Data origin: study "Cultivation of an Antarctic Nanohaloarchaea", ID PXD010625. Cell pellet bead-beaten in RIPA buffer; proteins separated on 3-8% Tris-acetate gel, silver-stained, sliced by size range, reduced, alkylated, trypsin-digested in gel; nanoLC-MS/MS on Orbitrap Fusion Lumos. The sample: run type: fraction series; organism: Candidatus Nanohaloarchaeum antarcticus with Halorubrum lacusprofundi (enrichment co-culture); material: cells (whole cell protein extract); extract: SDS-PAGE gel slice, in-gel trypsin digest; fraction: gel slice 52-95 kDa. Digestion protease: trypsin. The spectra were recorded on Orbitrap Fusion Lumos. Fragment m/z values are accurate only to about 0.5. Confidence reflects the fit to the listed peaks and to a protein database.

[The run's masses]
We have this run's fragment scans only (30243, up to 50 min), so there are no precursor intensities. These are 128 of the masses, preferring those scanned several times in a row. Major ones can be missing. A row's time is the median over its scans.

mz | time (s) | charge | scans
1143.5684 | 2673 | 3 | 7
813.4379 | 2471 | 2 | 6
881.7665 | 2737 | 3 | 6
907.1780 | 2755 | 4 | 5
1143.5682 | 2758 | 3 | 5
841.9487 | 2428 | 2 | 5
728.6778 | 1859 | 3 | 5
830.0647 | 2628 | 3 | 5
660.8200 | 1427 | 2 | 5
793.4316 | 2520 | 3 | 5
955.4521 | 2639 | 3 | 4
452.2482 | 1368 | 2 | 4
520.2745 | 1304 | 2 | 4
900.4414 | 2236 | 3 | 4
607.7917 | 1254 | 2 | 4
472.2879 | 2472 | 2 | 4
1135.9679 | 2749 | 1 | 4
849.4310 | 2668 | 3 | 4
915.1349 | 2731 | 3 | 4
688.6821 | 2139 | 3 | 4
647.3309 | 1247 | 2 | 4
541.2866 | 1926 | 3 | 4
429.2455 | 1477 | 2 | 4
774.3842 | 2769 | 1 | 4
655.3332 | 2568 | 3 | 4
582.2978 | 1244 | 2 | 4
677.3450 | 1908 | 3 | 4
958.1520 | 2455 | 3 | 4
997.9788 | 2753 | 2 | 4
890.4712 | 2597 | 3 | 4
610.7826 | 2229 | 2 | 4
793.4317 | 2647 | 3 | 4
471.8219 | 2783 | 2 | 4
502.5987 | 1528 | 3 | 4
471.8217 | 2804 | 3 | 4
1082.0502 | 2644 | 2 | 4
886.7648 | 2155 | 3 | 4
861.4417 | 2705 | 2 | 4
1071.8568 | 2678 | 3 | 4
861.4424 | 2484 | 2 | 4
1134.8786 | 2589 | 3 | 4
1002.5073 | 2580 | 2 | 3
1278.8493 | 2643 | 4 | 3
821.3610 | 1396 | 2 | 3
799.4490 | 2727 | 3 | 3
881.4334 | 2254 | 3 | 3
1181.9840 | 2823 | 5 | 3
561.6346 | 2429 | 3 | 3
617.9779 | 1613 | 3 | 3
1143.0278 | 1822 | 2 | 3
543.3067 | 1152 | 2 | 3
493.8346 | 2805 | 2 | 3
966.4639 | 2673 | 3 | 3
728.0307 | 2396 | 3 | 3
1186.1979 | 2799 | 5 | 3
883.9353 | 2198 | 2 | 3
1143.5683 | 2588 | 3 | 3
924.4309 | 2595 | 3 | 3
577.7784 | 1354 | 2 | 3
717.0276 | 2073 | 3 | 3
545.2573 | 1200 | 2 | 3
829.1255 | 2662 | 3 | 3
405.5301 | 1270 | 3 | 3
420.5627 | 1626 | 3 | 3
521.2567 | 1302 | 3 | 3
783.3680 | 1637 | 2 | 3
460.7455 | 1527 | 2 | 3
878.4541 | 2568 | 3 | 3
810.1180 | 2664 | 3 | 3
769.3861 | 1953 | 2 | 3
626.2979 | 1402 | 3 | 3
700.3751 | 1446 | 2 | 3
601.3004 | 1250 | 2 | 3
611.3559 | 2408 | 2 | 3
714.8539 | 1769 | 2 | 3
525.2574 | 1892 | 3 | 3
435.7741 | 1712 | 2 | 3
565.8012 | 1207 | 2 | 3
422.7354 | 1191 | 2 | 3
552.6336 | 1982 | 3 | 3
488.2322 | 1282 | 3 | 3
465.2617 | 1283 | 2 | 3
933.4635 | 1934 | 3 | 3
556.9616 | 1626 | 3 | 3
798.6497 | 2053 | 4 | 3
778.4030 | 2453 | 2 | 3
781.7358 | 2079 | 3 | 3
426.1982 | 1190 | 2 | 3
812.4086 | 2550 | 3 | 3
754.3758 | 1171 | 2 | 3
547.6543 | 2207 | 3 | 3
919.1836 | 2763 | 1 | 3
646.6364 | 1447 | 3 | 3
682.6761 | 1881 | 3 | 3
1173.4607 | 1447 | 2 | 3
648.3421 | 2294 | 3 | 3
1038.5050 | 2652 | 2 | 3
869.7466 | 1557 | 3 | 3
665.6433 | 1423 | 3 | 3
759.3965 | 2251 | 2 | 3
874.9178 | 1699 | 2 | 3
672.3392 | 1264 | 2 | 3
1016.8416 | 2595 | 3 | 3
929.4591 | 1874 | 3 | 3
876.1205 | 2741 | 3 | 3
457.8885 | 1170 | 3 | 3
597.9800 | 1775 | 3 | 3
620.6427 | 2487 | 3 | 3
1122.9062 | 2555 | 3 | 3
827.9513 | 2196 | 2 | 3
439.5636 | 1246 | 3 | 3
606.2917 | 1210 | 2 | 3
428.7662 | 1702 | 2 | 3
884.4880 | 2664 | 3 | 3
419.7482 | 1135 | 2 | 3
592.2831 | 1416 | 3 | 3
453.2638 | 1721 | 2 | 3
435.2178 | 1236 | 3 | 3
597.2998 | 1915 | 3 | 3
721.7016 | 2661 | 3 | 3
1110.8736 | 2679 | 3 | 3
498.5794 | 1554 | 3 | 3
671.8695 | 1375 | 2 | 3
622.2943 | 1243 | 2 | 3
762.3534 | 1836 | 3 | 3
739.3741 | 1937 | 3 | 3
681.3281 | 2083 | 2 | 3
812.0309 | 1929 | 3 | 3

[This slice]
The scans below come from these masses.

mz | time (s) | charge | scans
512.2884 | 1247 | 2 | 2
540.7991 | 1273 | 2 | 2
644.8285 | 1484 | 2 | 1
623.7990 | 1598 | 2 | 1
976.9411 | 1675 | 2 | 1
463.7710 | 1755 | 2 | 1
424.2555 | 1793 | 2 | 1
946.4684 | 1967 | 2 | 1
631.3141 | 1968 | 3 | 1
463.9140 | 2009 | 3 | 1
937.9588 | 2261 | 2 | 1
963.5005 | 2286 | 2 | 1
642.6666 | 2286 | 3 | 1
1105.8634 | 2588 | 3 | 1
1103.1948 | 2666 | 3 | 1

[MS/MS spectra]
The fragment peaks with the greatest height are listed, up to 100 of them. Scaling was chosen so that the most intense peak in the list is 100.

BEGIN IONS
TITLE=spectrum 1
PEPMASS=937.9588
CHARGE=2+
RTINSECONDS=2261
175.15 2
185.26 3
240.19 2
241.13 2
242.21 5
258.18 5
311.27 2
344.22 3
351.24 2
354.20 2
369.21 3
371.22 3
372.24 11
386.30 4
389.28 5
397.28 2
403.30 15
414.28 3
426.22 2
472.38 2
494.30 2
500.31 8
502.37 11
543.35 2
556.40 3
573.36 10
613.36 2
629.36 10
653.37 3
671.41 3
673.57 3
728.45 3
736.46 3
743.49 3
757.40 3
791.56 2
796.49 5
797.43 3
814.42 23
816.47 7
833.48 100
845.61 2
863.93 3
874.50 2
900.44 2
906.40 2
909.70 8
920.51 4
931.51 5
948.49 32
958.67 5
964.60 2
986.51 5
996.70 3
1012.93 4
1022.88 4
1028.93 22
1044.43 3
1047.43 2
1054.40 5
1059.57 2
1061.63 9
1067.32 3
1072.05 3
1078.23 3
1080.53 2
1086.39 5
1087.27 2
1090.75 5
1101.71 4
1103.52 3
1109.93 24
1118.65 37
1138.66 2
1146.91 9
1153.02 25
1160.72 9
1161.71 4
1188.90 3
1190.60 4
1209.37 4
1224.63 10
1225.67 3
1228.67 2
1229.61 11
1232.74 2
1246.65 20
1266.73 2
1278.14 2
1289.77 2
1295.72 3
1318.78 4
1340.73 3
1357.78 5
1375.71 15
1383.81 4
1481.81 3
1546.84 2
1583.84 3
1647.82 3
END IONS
Peptide: (-17.03)-QFLQEQGLDPYAVNNR (99%)
Fragment matches:
m/z 833.48: y(7)
m/z 1118.65: y(10)
m/z 948.49: y(8)
m/z 814.42: b(7)
m/z 1246.65: y(11)
m/z 403.30: y(3)
m/z 1375.71: y(12)
m/z 502.37: y(4)
m/z 1229.61: y(11)-NH3
m/z 372.24: b(3)
m/z 573.36: y(5)
m/z 629.36: b(5)
m/z 1061.63: y(9)
m/z 500.31: b(4)
m/z 816.47: y(7)-NH3
m/z 796.49: b(7)-H2O
m/z 242.21: b(2)-NH3
m/z 931.51: y(8)-NH3
m/z 1357.78: y(12)-H2O
m/z 386.30: y(3)-NH3
m/z 736.46: y(6)
m/z 556.40: y(5)-NH3
m/z 344.22: a(3)
m/z 757.40: b(6)
m/z 1228.67: y(11)-H2O
m/z 175.15: y(1)
m/z 241.13: b(2)-H2O
m/z 354.20: b(3)-H2O
m/z 472.38: a(4)

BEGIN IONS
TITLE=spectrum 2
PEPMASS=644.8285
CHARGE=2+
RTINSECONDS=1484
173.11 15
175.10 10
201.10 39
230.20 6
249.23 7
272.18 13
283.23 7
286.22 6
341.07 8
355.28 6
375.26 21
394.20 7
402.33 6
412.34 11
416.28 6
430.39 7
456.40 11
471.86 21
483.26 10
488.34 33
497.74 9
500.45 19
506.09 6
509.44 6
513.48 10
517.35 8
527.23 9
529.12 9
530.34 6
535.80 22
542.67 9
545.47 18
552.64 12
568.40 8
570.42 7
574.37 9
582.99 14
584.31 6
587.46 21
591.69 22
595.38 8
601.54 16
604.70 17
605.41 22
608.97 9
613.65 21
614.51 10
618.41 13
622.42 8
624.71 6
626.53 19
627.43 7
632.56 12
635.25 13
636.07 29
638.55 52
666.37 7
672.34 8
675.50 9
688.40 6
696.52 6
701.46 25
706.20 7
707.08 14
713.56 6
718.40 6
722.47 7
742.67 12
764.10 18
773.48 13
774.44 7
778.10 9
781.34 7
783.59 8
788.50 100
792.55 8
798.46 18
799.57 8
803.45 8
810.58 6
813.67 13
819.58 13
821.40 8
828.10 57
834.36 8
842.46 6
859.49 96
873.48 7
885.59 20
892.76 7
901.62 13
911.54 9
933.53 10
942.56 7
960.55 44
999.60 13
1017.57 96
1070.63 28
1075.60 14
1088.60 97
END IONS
Peptide: AEAGTASNVIAER (99%)
Fragment matches:
m/z 788.50: y(7)
m/z 1088.60: y(11)
m/z 1017.57: y(10)
m/z 859.49: y(8)
m/z 960.55: y(9)
m/z 201.10: b(2)
m/z 488.34: y(4)
m/z 636.07: p-H2O 2+
m/z 1070.63: y(11)-H2O
m/z 701.46: y(6)
m/z 375.26: y(3)
m/z 587.46: y(5)
m/z 173.11: a(2)
m/z 999.60: y(10)-H2O
m/z 272.18: b(3)
m/z 483.26: b(6)-H2O
m/z 175.10: y(1)
m/z 942.56: y(9)-H2O
m/z 842.46: y(8)-NH3
m/z 509.44: y(10) 2+
m/z 286.22: y(2)-H2O
m/z 402.33: a(5)

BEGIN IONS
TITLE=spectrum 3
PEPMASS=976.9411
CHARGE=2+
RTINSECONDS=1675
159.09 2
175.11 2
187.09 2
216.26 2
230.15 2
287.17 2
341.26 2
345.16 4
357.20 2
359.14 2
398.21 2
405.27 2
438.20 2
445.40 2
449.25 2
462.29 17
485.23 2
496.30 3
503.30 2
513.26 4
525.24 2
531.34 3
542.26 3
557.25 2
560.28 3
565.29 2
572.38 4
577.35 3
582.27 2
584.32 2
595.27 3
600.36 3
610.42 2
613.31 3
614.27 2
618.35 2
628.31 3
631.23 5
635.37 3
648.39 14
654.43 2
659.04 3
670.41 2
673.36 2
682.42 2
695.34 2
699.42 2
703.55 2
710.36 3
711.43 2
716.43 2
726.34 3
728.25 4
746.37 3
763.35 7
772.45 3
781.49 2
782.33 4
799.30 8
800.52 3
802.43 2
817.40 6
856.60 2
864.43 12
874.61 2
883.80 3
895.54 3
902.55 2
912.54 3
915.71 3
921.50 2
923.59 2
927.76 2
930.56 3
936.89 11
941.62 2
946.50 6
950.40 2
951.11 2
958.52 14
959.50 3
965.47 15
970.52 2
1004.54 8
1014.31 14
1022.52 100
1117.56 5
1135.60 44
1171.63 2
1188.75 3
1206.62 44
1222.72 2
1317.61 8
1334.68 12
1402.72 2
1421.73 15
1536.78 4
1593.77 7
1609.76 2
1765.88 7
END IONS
Peptide: SVGDGDSQAIGTTDADGMVR at M+1 (99%)
Fragment matches:
m/z 1022.52: y(10)
m/z 1206.62: y(12)
m/z 1135.60: y(11)
m/z 462.29: y(4)
m/z 1421.73: y(14)
m/z 965.47: y(9)
m/z 648.39: y(6)
m/z 864.43: y(8)
m/z 1334.68: y(13)
m/z 1317.61: y(13)-NH3
m/z 1004.54: y(10)-H2O
m/z 799.30: b(9)-H2O
m/z 763.35: y(7)
m/z 1593.77: y(16)
m/z 1765.88: y(18)
m/z 817.40: b(9)
m/z 1117.56: y(11)-H2O
m/z 1536.78: y(15)
m/z 728.25: b(8)-H2O
m/z 513.26: b(6)-H2O
m/z 560.28: y(5)-NH3
m/z 930.56: b(10)
m/z 600.36: b(7)-H2O
m/z 1188.75: y(12)-H2O
m/z 577.35: y(5)
m/z 531.34: b(6)
m/z 912.54: b(10)-H2O
m/z 175.11: y(1)
m/z 159.09: a(2)
m/z 618.35: b(7)
m/z 1171.63: b(13)-H2O
m/z 902.55: a(10)
m/z 503.30: a(6)
m/z 405.27: y(3)
m/z 398.21: b(5)-H2O

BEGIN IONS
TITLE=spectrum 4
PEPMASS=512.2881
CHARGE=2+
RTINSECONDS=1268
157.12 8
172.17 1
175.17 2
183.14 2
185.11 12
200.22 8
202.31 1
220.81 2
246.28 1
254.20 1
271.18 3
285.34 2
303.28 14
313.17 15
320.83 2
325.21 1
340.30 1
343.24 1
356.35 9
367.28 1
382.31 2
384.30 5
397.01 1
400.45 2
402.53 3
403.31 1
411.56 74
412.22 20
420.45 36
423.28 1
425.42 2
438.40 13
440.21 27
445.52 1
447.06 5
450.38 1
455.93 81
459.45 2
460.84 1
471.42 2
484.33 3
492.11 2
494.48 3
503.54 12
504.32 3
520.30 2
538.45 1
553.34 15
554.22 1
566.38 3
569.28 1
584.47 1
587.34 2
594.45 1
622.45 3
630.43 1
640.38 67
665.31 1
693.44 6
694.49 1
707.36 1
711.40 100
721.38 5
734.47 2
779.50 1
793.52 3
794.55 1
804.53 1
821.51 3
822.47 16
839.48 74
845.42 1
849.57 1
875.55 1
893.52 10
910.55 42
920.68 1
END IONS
Peptide: IAQASLHGAR (99%)
Fragment matches:
m/z 711.40: y(7)
m/z 455.93: y(9) 2+
m/z 839.48: y(8)
m/z 640.38: y(6)
m/z 910.55: y(9)
m/z 420.45: y(8) 2+
m/z 440.21: y(4)
m/z 822.47: y(8)-NH3
m/z 553.34: y(5)
m/z 313.17: b(3)
m/z 303.28: y(3)
m/z 185.11: b(2)
m/z 503.54: p-H2O 2+
m/z 893.52: y(9)-NH3
m/z 356.35: y(7) 2+ or a(4)
m/z 157.12: a(2) or y(1)-H2O
m/z 384.30: b(4)
m/z 721.38: b(7)
m/z 566.38: b(6)-H2O
m/z 622.45: y(6)-H2O
m/z 320.83: y(6) 2+
m/z 471.42: b(5)
m/z 175.17: y(1)
m/z 554.22: y(5) M+1

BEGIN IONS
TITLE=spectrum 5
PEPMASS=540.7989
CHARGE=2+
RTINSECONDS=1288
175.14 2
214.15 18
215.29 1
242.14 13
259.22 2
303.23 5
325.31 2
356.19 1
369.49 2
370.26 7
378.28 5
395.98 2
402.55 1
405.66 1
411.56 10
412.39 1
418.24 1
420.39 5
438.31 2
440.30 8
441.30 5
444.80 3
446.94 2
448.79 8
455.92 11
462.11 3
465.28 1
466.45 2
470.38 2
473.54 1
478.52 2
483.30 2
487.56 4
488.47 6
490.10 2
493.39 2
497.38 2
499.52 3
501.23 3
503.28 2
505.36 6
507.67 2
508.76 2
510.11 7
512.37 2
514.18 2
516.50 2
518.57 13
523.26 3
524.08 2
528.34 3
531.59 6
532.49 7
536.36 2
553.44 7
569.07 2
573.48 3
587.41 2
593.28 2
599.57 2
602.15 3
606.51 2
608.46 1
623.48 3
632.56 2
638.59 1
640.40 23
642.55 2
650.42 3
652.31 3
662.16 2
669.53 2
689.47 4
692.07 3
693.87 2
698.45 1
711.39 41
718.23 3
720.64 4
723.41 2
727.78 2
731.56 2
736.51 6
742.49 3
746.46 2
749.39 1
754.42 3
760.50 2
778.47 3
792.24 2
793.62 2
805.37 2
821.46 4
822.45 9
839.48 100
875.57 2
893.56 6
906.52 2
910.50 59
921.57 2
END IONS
Compared with scan 4, this peptide measures about 57.02 Da heavier. The peaks in common include that scan's y(3), y(4), y(5), y(6), y(7), y(8), y(9) and y(9) 2+. Moved by the same mass: that scan's b(2) to 242.14, b(3) to 370.26, b(4) to 441.30, b(5) to 528.34, b(7) to 778.47.
Peptide: (+57.02)-IAQASLHGAR (80%)
Fragment matches:
m/z 839.48: y(8)
m/z 910.50: y(9)
m/z 711.39: y(7)
m/z 640.40: y(6)
m/z 214.15: a(2)
m/z 242.14: b(2)
m/z 455.92: y(9) 2+
m/z 411.56: y(8)-H2O 2+
m/z 822.45: y(8)-NH3
m/z 440.30: y(4)
m/z 553.44: y(5)
m/z 370.26: b(3)
m/z 893.56: y(9)-NH3
m/z 441.30: b(4)
m/z 303.23: y(3)
m/z 821.46: y(8)-H2O
m/z 778.47: b(7)
m/z 528.34: b(5)
m/z 536.36: y(5)-NH3
m/z 760.50: b(7)-H2O

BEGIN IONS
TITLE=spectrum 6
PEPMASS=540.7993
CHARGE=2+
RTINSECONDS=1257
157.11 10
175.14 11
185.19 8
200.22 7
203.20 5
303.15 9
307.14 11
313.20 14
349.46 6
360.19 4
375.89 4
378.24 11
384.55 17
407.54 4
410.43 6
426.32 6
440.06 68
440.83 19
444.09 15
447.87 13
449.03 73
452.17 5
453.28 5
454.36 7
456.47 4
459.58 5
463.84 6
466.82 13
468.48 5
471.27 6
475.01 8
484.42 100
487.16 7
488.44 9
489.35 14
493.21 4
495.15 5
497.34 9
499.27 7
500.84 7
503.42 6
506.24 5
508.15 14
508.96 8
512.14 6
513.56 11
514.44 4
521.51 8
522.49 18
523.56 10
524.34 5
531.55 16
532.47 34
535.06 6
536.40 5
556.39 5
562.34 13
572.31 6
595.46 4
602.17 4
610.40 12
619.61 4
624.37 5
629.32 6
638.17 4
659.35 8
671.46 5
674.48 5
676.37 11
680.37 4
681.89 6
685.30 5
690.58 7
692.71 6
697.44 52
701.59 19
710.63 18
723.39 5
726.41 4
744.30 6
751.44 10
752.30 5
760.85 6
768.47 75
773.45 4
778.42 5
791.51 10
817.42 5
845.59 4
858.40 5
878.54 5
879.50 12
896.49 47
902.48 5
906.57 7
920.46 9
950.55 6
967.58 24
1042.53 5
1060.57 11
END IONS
Relative to scan 4, the neutral mass is about 57.02 Da heavier. The peaks in common include scan 4's b(2), b(3), b(5), y(1) and y(3). Moved by the same mass: that scan's b(7) to 778.42, y(4) to 497.34, y(5) to 610.40, y(6) to 697.44, y(7) to 768.47.
Peptide: IAQASLH(+57.02)GAR (55%)
Fragment matches:
m/z 484.42: y(9) 2+
m/z 768.47: y(7)
m/z 449.03: y(8) 2+
m/z 697.44: y(6)
m/z 896.49: y(8)
m/z 967.58: y(9)
m/z 313.20: b(3)
m/z 879.50: y(8)-NH3
m/z 610.40: y(5)
m/z 175.14: y(1)
m/z 157.11: a(2) or y(1)-H2O
m/z 751.44: y(7)-NH3
m/z 497.34: y(4)
m/z 303.15: y(3)
m/z 185.19: b(2)
m/z 906.57: b(9)
m/z 471.27: b(5)
m/z 950.55: y(9)-NH3
m/z 752.30: y(7)-NH3 M+1
m/z 453.28: b(5)-H2O
m/z 817.42: b(8)-H2O
m/z 778.42: b(7)
m/z 556.39: a(6)
m/z 680.37: y(6)-NH3

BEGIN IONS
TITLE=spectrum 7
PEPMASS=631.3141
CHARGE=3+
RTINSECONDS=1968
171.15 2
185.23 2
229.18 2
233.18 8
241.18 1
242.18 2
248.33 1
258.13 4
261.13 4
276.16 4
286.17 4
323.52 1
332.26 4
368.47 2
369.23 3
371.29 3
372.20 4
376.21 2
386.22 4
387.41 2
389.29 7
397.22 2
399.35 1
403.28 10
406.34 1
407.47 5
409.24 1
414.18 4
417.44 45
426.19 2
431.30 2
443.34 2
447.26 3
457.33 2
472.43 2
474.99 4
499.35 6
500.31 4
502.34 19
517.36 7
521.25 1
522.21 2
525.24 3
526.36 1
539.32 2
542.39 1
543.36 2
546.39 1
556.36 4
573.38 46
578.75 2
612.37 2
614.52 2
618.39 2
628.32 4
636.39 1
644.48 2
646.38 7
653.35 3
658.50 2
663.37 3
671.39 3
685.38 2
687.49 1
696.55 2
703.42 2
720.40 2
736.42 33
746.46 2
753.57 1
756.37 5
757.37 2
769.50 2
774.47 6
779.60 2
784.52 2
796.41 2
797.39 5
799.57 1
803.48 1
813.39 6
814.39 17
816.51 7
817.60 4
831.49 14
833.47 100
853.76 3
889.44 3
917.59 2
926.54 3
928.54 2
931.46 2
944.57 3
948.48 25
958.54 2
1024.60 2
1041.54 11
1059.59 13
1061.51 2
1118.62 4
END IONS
Against scan 1, this peptide measures about 17.02 Da heavier. Shared peaks include scan 1's y(3), y(4), y(5), y(6), y(7), y(8) and y(10). Shifted by that mass: that scan's b(3) to 389.29, b(4) to 517.36, b(5) to 646.38, b(6) to 774.47, b(7) to 831.49.
Peptide: QFLQEQGLDPYAVNNR (99%)
Fragment matches:
m/z 833.47: y(7)
m/z 573.38: y(5)
m/z 417.44: y(7) 2+
m/z 736.42: y(6)
m/z 948.48: y(8)
m/z 502.34: y(4)
m/z 814.39: b(7)-NH3
m/z 831.49: b(7)
m/z 1059.59: b(9)
m/z 1041.54: b(9)-H2O
m/z 403.28: y(3)
m/z 816.51: y(7)-NH3
m/z 646.38: b(5)
m/z 517.36: b(4)
m/z 389.29: b(3)
m/z 774.47: b(6)
m/z 499.35: b(4)-H2O
m/z 1118.62: y(10)
m/z 474.99: y(8) 2+
m/z 386.22: y(3)-NH3
m/z 817.60: y(7)-NH3 M+1
m/z 556.36: y(5)-NH3
m/z 276.16: b(2)
m/z 371.29: b(3)-H2O
m/z 944.57: b(8)
m/z 926.54: b(8)-H2O
m/z 931.46: y(8)-NH3

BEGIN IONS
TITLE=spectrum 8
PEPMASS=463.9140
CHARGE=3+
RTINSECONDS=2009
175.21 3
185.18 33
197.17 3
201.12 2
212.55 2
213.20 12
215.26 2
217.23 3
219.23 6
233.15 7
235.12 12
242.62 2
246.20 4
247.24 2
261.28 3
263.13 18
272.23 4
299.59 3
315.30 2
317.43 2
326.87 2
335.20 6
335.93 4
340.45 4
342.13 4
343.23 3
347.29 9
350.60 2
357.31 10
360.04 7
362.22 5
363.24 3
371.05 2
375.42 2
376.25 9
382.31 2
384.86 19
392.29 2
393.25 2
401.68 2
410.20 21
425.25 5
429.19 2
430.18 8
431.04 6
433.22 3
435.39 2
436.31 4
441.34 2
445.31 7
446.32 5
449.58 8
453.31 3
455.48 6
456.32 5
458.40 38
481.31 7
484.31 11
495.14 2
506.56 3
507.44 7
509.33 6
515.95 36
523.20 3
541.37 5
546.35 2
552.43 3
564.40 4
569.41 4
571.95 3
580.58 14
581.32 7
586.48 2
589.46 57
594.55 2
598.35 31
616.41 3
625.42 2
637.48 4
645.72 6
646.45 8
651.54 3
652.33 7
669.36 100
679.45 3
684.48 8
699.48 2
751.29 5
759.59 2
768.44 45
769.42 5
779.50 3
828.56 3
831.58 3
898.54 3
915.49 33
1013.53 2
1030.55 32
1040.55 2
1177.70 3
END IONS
Peptide: VLFDFVANHTAR (99%)
Fragment matches:
m/z 669.36: y(6)
m/z 589.46: y(10) 2+
m/z 768.44: y(7)
m/z 458.40: y(8) 2+
m/z 515.95: y(9) 2+
m/z 185.18: a(2)
m/z 915.49: y(8)
m/z 1030.55: y(9)
m/z 598.35: y(5)
m/z 384.86: y(7) 2+
m/z 580.58: y(10)-H2O 2+
m/z 213.20: b(2)
m/z 484.31: y(4)
m/z 347.29: y(3)
m/z 449.58: y(8)-H2O 2+ or y(8)-NH3 2+
m/z 335.20: y(6) 2+
m/z 769.42: y(7) M+1
m/z 246.20: y(2)
m/z 175.21: y(1)
m/z 1177.70: y(10)

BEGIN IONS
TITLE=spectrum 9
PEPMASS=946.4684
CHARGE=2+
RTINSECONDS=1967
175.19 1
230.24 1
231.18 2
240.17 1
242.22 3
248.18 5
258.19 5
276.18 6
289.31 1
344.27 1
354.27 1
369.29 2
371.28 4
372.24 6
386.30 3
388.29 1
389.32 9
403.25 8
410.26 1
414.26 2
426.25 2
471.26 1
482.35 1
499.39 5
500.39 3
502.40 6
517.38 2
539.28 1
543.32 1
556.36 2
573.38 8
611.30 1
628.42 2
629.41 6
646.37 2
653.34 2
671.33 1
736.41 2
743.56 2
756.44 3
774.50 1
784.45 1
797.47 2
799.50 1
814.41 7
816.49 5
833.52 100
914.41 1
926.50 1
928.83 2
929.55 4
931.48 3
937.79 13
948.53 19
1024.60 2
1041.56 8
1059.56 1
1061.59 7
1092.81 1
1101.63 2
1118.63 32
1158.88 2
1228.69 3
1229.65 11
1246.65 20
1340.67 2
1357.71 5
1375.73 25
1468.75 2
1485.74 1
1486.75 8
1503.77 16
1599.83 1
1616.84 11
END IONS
Same neutral mass as scan 7, in a different charge state and at about the same time. The peaks in common include that scan's b(9), y(3), y(4), y(5), y(6), y(7), y(8) and y(10).
Peptide: QFLQEQGLDPYAVNNR (99%)
Fragment matches:
m/z 833.52: y(7)
m/z 1118.63: y(10)
m/z 1375.73: y(12)
m/z 1246.65: y(11)
m/z 948.53: y(8)
m/z 1503.77: y(13)
m/z 937.79: p-H2O 2+
m/z 1616.84: y(14)
m/z 1229.65: y(11)-NH3
m/z 389.32: b(3)
m/z 1041.56: b(9)-H2O
m/z 573.38: y(5)
m/z 403.25: y(3)
m/z 1486.75: y(13)-NH3
m/z 814.41: b(7)-NH3
m/z 1061.59: y(9)
m/z 502.40: y(4)
m/z 372.24: b(3)-NH3
m/z 276.18: b(2)
m/z 629.41: b(5)-NH3
m/z 816.49: y(7)-NH3
m/z 1357.71: y(12)-H2O
m/z 258.19: b(2)-H2O
m/z 248.18: a(2)
m/z 499.39: b(4)-H2O
m/z 371.28: b(3)-H2O
m/z 386.30: y(3)-NH3
m/z 756.44: b(6)-H2O
m/z 1228.69: y(11)-H2O
m/z 931.48: y(8)-NH3
m/z 517.38: b(4)
m/z 646.37: b(5)
m/z 1101.63: y(10)-NH3
m/z 628.42: b(5)-H2O
m/z 736.41: y(6)
m/z 1059.56: b(9)
m/z 175.19: y(1)
m/z 926.50: b(8)-H2O

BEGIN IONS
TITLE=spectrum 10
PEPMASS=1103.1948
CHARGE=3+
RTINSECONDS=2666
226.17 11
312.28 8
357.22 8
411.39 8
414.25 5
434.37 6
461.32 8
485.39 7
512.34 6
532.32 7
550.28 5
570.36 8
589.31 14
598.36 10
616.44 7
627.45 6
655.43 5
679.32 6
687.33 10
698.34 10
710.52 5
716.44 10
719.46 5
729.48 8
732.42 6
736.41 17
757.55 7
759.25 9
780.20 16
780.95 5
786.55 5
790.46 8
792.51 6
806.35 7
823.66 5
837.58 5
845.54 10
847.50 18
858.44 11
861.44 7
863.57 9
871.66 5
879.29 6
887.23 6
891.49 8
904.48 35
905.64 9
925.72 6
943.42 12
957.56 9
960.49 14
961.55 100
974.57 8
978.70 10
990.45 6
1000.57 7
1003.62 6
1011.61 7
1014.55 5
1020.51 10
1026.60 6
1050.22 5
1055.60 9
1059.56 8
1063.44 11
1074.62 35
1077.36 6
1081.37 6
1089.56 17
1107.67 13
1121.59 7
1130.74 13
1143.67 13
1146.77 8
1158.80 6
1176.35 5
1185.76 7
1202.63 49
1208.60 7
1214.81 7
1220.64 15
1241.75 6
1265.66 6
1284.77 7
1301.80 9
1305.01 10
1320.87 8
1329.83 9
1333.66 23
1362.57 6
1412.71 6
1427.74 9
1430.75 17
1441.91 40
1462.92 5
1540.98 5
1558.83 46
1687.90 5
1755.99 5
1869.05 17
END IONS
Peptide: EVTVTDAFDELVETAEPQMGAIGPAFGADAQK (99%)
Fragment matches:
m/z 961.55: y(10)
m/z 1202.63: y(13)
m/z 1558.83: y(16)
m/z 904.48: y(9)
m/z 1074.62: y(11)
m/z 1333.66: y(14)
m/z 736.41: y(7)
m/z 1089.56: b(10)-H2O
m/z 1430.75: b(13)-H2O
m/z 780.20: y(16) 2+
m/z 1220.64: b(11)
m/z 589.31: y(6)
m/z 960.49: b(9)-H2O
m/z 1107.67: b(10)
m/z 943.42: y(10)-H2O
m/z 698.34: b(7)-H2O
m/z 716.44: b(7)
m/z 845.54: b(8)-H2O
m/z 863.57: b(8)
m/z 905.64: y(9) M+1
m/z 790.46: y(8)-NH3
m/z 461.32: y(4)
m/z 312.28: b(3)-H2O
m/z 532.32: y(5)
m/z 512.34: b(5)-H2O
m/z 1687.90: y(17)
m/z 719.46: y(7)-NH3

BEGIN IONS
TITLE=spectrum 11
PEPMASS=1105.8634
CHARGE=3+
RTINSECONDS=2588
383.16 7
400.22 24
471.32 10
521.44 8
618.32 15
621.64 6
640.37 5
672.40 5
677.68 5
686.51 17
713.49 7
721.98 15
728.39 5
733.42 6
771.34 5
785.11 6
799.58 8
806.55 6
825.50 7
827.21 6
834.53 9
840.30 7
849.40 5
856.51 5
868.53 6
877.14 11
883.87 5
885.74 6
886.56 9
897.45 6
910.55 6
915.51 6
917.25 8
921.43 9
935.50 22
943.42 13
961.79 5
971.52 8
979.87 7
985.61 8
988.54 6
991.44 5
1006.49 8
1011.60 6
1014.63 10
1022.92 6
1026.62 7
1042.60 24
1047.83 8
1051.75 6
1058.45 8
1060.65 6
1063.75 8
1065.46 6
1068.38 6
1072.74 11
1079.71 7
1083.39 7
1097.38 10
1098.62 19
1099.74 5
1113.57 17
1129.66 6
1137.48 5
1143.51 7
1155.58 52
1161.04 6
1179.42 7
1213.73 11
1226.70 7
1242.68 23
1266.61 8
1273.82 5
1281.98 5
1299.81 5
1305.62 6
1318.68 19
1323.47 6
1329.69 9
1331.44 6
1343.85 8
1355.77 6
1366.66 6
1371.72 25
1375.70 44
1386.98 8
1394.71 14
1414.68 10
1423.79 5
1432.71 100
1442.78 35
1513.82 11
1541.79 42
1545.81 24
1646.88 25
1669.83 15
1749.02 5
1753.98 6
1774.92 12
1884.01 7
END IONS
Peptide: LDASEAAREVAEEAVQTLGGYGYTTDFAPQR (99%)
Fragment matches:
m/z 1432.71: y(13)
m/z 1155.58: y(10)
m/z 1375.70: y(12)
m/z 1541.79: b(15)
m/z 1442.78: b(14)
m/z 1646.88: y(15)
m/z 1371.72: b(13)
m/z 1545.81: y(14)
m/z 1042.60: b(10)
m/z 400.22: y(3)
m/z 1242.68: b(12)
m/z 935.50: y(8)
m/z 1318.68: y(11)
m/z 1098.62: y(9)
m/z 686.51: b(13) 2+
m/z 1113.57: b(11)
m/z 721.98: b(14) 2+
m/z 1669.83: b(16)
m/z 618.32: y(5)
m/z 943.42: b(9)
m/z 1774.92: y(16)
m/z 877.14: b(17)-H2O 2+
m/z 1513.82: a(15)
m/z 471.32: y(4)
m/z 1014.63: a(10)
m/z 834.53: y(7)
m/z 1329.69: y(24) 2+
m/z 1884.01: b(18)
m/z 733.42: y(6)
m/z 915.51: a(9)
m/z 1099.74: y(9) M+1
m/z 771.34: b(15) 2+
m/z 640.37: b(7)-H2O

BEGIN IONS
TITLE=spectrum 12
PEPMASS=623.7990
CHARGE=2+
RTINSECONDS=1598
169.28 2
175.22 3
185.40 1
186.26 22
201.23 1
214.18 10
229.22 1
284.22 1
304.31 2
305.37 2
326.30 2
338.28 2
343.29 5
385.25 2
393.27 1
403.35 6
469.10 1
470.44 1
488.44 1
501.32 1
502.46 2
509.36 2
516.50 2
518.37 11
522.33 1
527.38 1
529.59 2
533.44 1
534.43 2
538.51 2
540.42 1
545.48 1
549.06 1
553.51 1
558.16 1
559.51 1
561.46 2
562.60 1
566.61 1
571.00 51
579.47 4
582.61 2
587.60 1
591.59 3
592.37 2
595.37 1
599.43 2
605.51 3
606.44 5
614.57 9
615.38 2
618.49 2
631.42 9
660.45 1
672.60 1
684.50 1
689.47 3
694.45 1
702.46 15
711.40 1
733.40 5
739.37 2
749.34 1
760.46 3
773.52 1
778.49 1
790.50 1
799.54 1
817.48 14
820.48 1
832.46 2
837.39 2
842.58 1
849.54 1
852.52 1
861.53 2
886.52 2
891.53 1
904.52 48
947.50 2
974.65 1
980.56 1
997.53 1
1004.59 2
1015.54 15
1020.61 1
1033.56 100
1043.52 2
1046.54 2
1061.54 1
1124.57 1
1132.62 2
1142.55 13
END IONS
Peptide: NVESDAIDVER (99%)
Fragment matches:
m/z 1033.56: y(9)
m/z 904.52: y(8)
m/z 186.26: a(2)
m/z 702.46: y(6)
m/z 1015.54: y(9)-H2O
m/z 817.48: y(7)
m/z 518.37: y(4)
m/z 214.18: b(2)
m/z 631.42: y(5)
m/z 403.35: y(3)
m/z 343.29: b(3)
m/z 175.22: y(1)
m/z 886.52: y(8)-H2O
m/z 385.25: y(3)-H2O

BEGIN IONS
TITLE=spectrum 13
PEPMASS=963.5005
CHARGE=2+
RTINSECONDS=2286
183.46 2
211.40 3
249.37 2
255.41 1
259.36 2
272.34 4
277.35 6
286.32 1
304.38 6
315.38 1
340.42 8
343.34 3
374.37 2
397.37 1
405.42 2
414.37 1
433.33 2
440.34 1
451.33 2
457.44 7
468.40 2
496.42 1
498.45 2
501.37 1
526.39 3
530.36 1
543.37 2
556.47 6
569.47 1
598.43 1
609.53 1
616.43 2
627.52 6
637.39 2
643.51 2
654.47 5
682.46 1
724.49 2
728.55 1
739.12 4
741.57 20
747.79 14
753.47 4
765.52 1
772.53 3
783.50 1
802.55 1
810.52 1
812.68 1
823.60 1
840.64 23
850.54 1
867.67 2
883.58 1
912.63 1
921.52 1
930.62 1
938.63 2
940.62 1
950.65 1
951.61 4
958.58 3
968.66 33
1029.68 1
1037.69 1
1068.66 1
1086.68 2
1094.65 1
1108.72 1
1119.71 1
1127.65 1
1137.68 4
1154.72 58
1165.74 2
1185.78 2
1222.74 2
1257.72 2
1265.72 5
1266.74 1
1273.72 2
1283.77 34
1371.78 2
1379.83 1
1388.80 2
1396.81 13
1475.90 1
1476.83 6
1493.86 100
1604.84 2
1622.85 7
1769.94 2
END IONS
Peptide: GVFEPLEWQVNAVNAPR (99%)
Fragment matches:
m/z 1493.86: y(13)
m/z 1154.72: y(10)
m/z 1283.77: y(11)
m/z 968.66: y(9)
m/z 840.64: y(8)
m/z 741.57: y(7)
m/z 747.79: y(13) 2+
m/z 1396.81: y(12)
m/z 1622.85: y(14)
m/z 457.44: y(4)
m/z 627.52: y(6)
m/z 304.38: b(3)
m/z 1476.83: y(13)-NH3
m/z 556.47: y(5)
m/z 1265.72: y(11)-H2O
m/z 951.61: y(9)-NH3
m/z 272.34: y(2)
m/z 1137.68: y(10)-NH3
m/z 772.53: b(7)
m/z 343.34: y(3)
m/z 958.58: b(8)
m/z 643.51: b(6)
m/z 1604.84: y(14)-H2O
m/z 433.33: b(4)
m/z 405.42: a(4)
m/z 1769.94: y(15)
m/z 724.49: y(7)-NH3

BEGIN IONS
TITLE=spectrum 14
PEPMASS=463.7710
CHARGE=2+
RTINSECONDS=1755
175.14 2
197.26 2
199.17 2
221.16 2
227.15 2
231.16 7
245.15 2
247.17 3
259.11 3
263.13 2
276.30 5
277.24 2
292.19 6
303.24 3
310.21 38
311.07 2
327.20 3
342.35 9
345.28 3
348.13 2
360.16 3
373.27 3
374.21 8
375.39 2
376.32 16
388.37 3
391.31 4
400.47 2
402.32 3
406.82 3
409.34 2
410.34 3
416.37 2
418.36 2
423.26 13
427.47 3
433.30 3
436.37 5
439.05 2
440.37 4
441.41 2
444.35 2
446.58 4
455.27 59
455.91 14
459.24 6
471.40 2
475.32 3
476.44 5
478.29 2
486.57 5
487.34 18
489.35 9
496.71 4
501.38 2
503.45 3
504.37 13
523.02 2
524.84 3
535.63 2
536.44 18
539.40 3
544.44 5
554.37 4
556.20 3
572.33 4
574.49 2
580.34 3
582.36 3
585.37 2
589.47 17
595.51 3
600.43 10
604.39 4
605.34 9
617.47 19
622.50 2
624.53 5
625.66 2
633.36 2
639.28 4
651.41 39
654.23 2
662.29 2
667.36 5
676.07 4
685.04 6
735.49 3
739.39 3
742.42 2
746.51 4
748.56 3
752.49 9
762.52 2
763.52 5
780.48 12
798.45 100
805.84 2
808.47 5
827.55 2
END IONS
Peptide: KFDLIYK (99%)
Fragment matches:
m/z 798.45: y(6)
m/z 651.41: y(5)
m/z 310.21: y(2)
m/z 617.47: b(5)
m/z 536.44: y(4)
m/z 487.34: b(4)-NH3
m/z 504.37: b(4)
m/z 423.26: y(3)
m/z 780.48: b(6)
m/z 600.43: b(5)-NH3
m/z 752.49: a(6)
m/z 374.21: b(3)-NH3
m/z 292.19: y(2)-H2O
m/z 276.30: b(2)
m/z 391.31: b(3)
m/z 259.11: b(2)-NH3
m/z 373.27: b(3)-H2O
m/z 375.39: b(3)-NH3 M+1
m/z 633.36: y(5)-H2O

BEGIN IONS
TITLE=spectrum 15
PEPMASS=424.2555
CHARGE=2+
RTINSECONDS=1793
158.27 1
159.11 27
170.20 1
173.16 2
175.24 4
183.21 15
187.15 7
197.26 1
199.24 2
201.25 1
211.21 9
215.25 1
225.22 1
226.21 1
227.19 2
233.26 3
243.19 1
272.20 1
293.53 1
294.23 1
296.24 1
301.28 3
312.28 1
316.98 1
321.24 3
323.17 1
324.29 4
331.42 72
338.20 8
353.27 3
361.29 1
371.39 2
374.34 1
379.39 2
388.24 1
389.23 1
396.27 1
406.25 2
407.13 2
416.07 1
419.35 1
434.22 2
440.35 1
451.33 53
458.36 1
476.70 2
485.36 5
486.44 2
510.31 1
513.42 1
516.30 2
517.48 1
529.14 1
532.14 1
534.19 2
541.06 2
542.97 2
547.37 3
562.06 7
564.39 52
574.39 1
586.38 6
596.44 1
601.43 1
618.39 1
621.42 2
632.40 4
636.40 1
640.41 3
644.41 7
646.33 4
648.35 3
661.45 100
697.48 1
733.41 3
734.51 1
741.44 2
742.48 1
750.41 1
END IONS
Peptide: SVPLIYR (90%)
Fragment matches:
m/z 661.45: y(5)
m/z 331.42: y(5) 2+
m/z 451.33: y(3)
m/z 564.39: y(4)
m/z 159.11: a(2)
m/z 338.20: y(2)
m/z 187.15: b(2)
m/z 644.41: y(5)-NH3
m/z 175.24: y(1)
m/z 321.24: y(2)-NH3
m/z 547.37: y(4)-NH3
m/z 379.39: b(4)-H2O

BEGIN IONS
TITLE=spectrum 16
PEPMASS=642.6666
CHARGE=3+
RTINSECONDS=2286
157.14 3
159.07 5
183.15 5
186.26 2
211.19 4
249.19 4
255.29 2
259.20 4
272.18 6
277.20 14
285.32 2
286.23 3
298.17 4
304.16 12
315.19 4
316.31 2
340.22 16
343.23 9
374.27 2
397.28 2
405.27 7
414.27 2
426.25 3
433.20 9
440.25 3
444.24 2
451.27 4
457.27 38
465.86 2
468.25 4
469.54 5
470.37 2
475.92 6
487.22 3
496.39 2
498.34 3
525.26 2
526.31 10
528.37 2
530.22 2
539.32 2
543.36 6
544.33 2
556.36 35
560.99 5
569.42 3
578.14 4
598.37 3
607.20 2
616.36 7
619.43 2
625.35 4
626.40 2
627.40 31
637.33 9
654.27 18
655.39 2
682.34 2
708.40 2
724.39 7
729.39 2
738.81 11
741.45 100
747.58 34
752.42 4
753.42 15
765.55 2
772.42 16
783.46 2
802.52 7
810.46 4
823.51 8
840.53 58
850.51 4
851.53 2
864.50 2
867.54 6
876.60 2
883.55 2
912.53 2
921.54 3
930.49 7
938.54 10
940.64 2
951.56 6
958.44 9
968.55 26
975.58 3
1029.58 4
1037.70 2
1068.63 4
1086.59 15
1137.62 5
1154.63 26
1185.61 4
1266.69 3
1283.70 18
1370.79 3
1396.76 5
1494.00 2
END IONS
Same neutral mass as scan 13, at another charge and at about the same time. Recurring here: that scan's y(6), y(7), y(8), y(9), y(10), y(11), y(12) and y(13) 2+.
Peptide: GVFEPLEWQVNAVNAPR (99%)
Fragment matches:
m/z 741.45: y(7)
m/z 840.53: y(8)
m/z 457.27: y(4)
m/z 556.36: y(5)
m/z 747.58: y(13) 2+
m/z 627.40: y(6)
m/z 1154.63: y(10)
m/z 968.55: y(9)
m/z 1283.70: y(11)
m/z 772.42: b(7)
m/z 1086.59: b(9)
m/z 304.16: b(3)
m/z 958.44: b(8)
m/z 433.20: b(4)
m/z 343.23: y(3)
m/z 823.51: y(8)-NH3
m/z 724.39: y(7)-NH3
m/z 405.27: a(4)
m/z 867.54: b(16)-H2O 2+
m/z 951.56: y(9)-NH3
m/z 272.18: y(2)
m/z 1137.62: y(10)-NH3
m/z 159.07: immonium W
m/z 1396.76: y(12)
m/z 1185.61: b(10)
m/z 625.35: b(6)-H2O
m/z 440.25: y(4)-NH3
m/z 1266.69: y(11)-NH3
m/z 1370.79: b(12)
m/z 286.23: b(3)-H2O
m/z 783.46: b(14)-H2O 2+
m/z 539.32: y(5)-NH3
m/z 626.40: b(6)-H2O M+1

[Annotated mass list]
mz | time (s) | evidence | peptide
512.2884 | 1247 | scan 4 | IAQASLHGAR
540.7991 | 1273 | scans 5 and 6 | (+57.02)-IAQASLHGAR (uncertain)
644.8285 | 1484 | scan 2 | AEAGTASNVIAER
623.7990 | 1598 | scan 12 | NVESDAIDVER
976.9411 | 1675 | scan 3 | SVGDGDSQAIGTTDADGMVR at M+1
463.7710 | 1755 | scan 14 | KFDLIYK
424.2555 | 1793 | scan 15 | SVPLIYR
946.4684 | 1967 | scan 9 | QFLQEQGLDPYAVNNR
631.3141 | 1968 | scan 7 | QFLQEQGLDPYAVNNR
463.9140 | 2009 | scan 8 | VLFDFVANHTAR
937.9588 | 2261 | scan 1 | (-17.03)-QFLQEQGLDPYAVNNR
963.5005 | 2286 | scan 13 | GVFEPLEWQVNAVNAPR
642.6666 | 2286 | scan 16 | GVFEPLEWQVNAVNAPR
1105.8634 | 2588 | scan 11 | LDASEAAREVAEEAVQTLGGYGYTTDFAPQR
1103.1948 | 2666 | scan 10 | EVTVTDAFDELVETAEPQMGAIGPAFGADAQK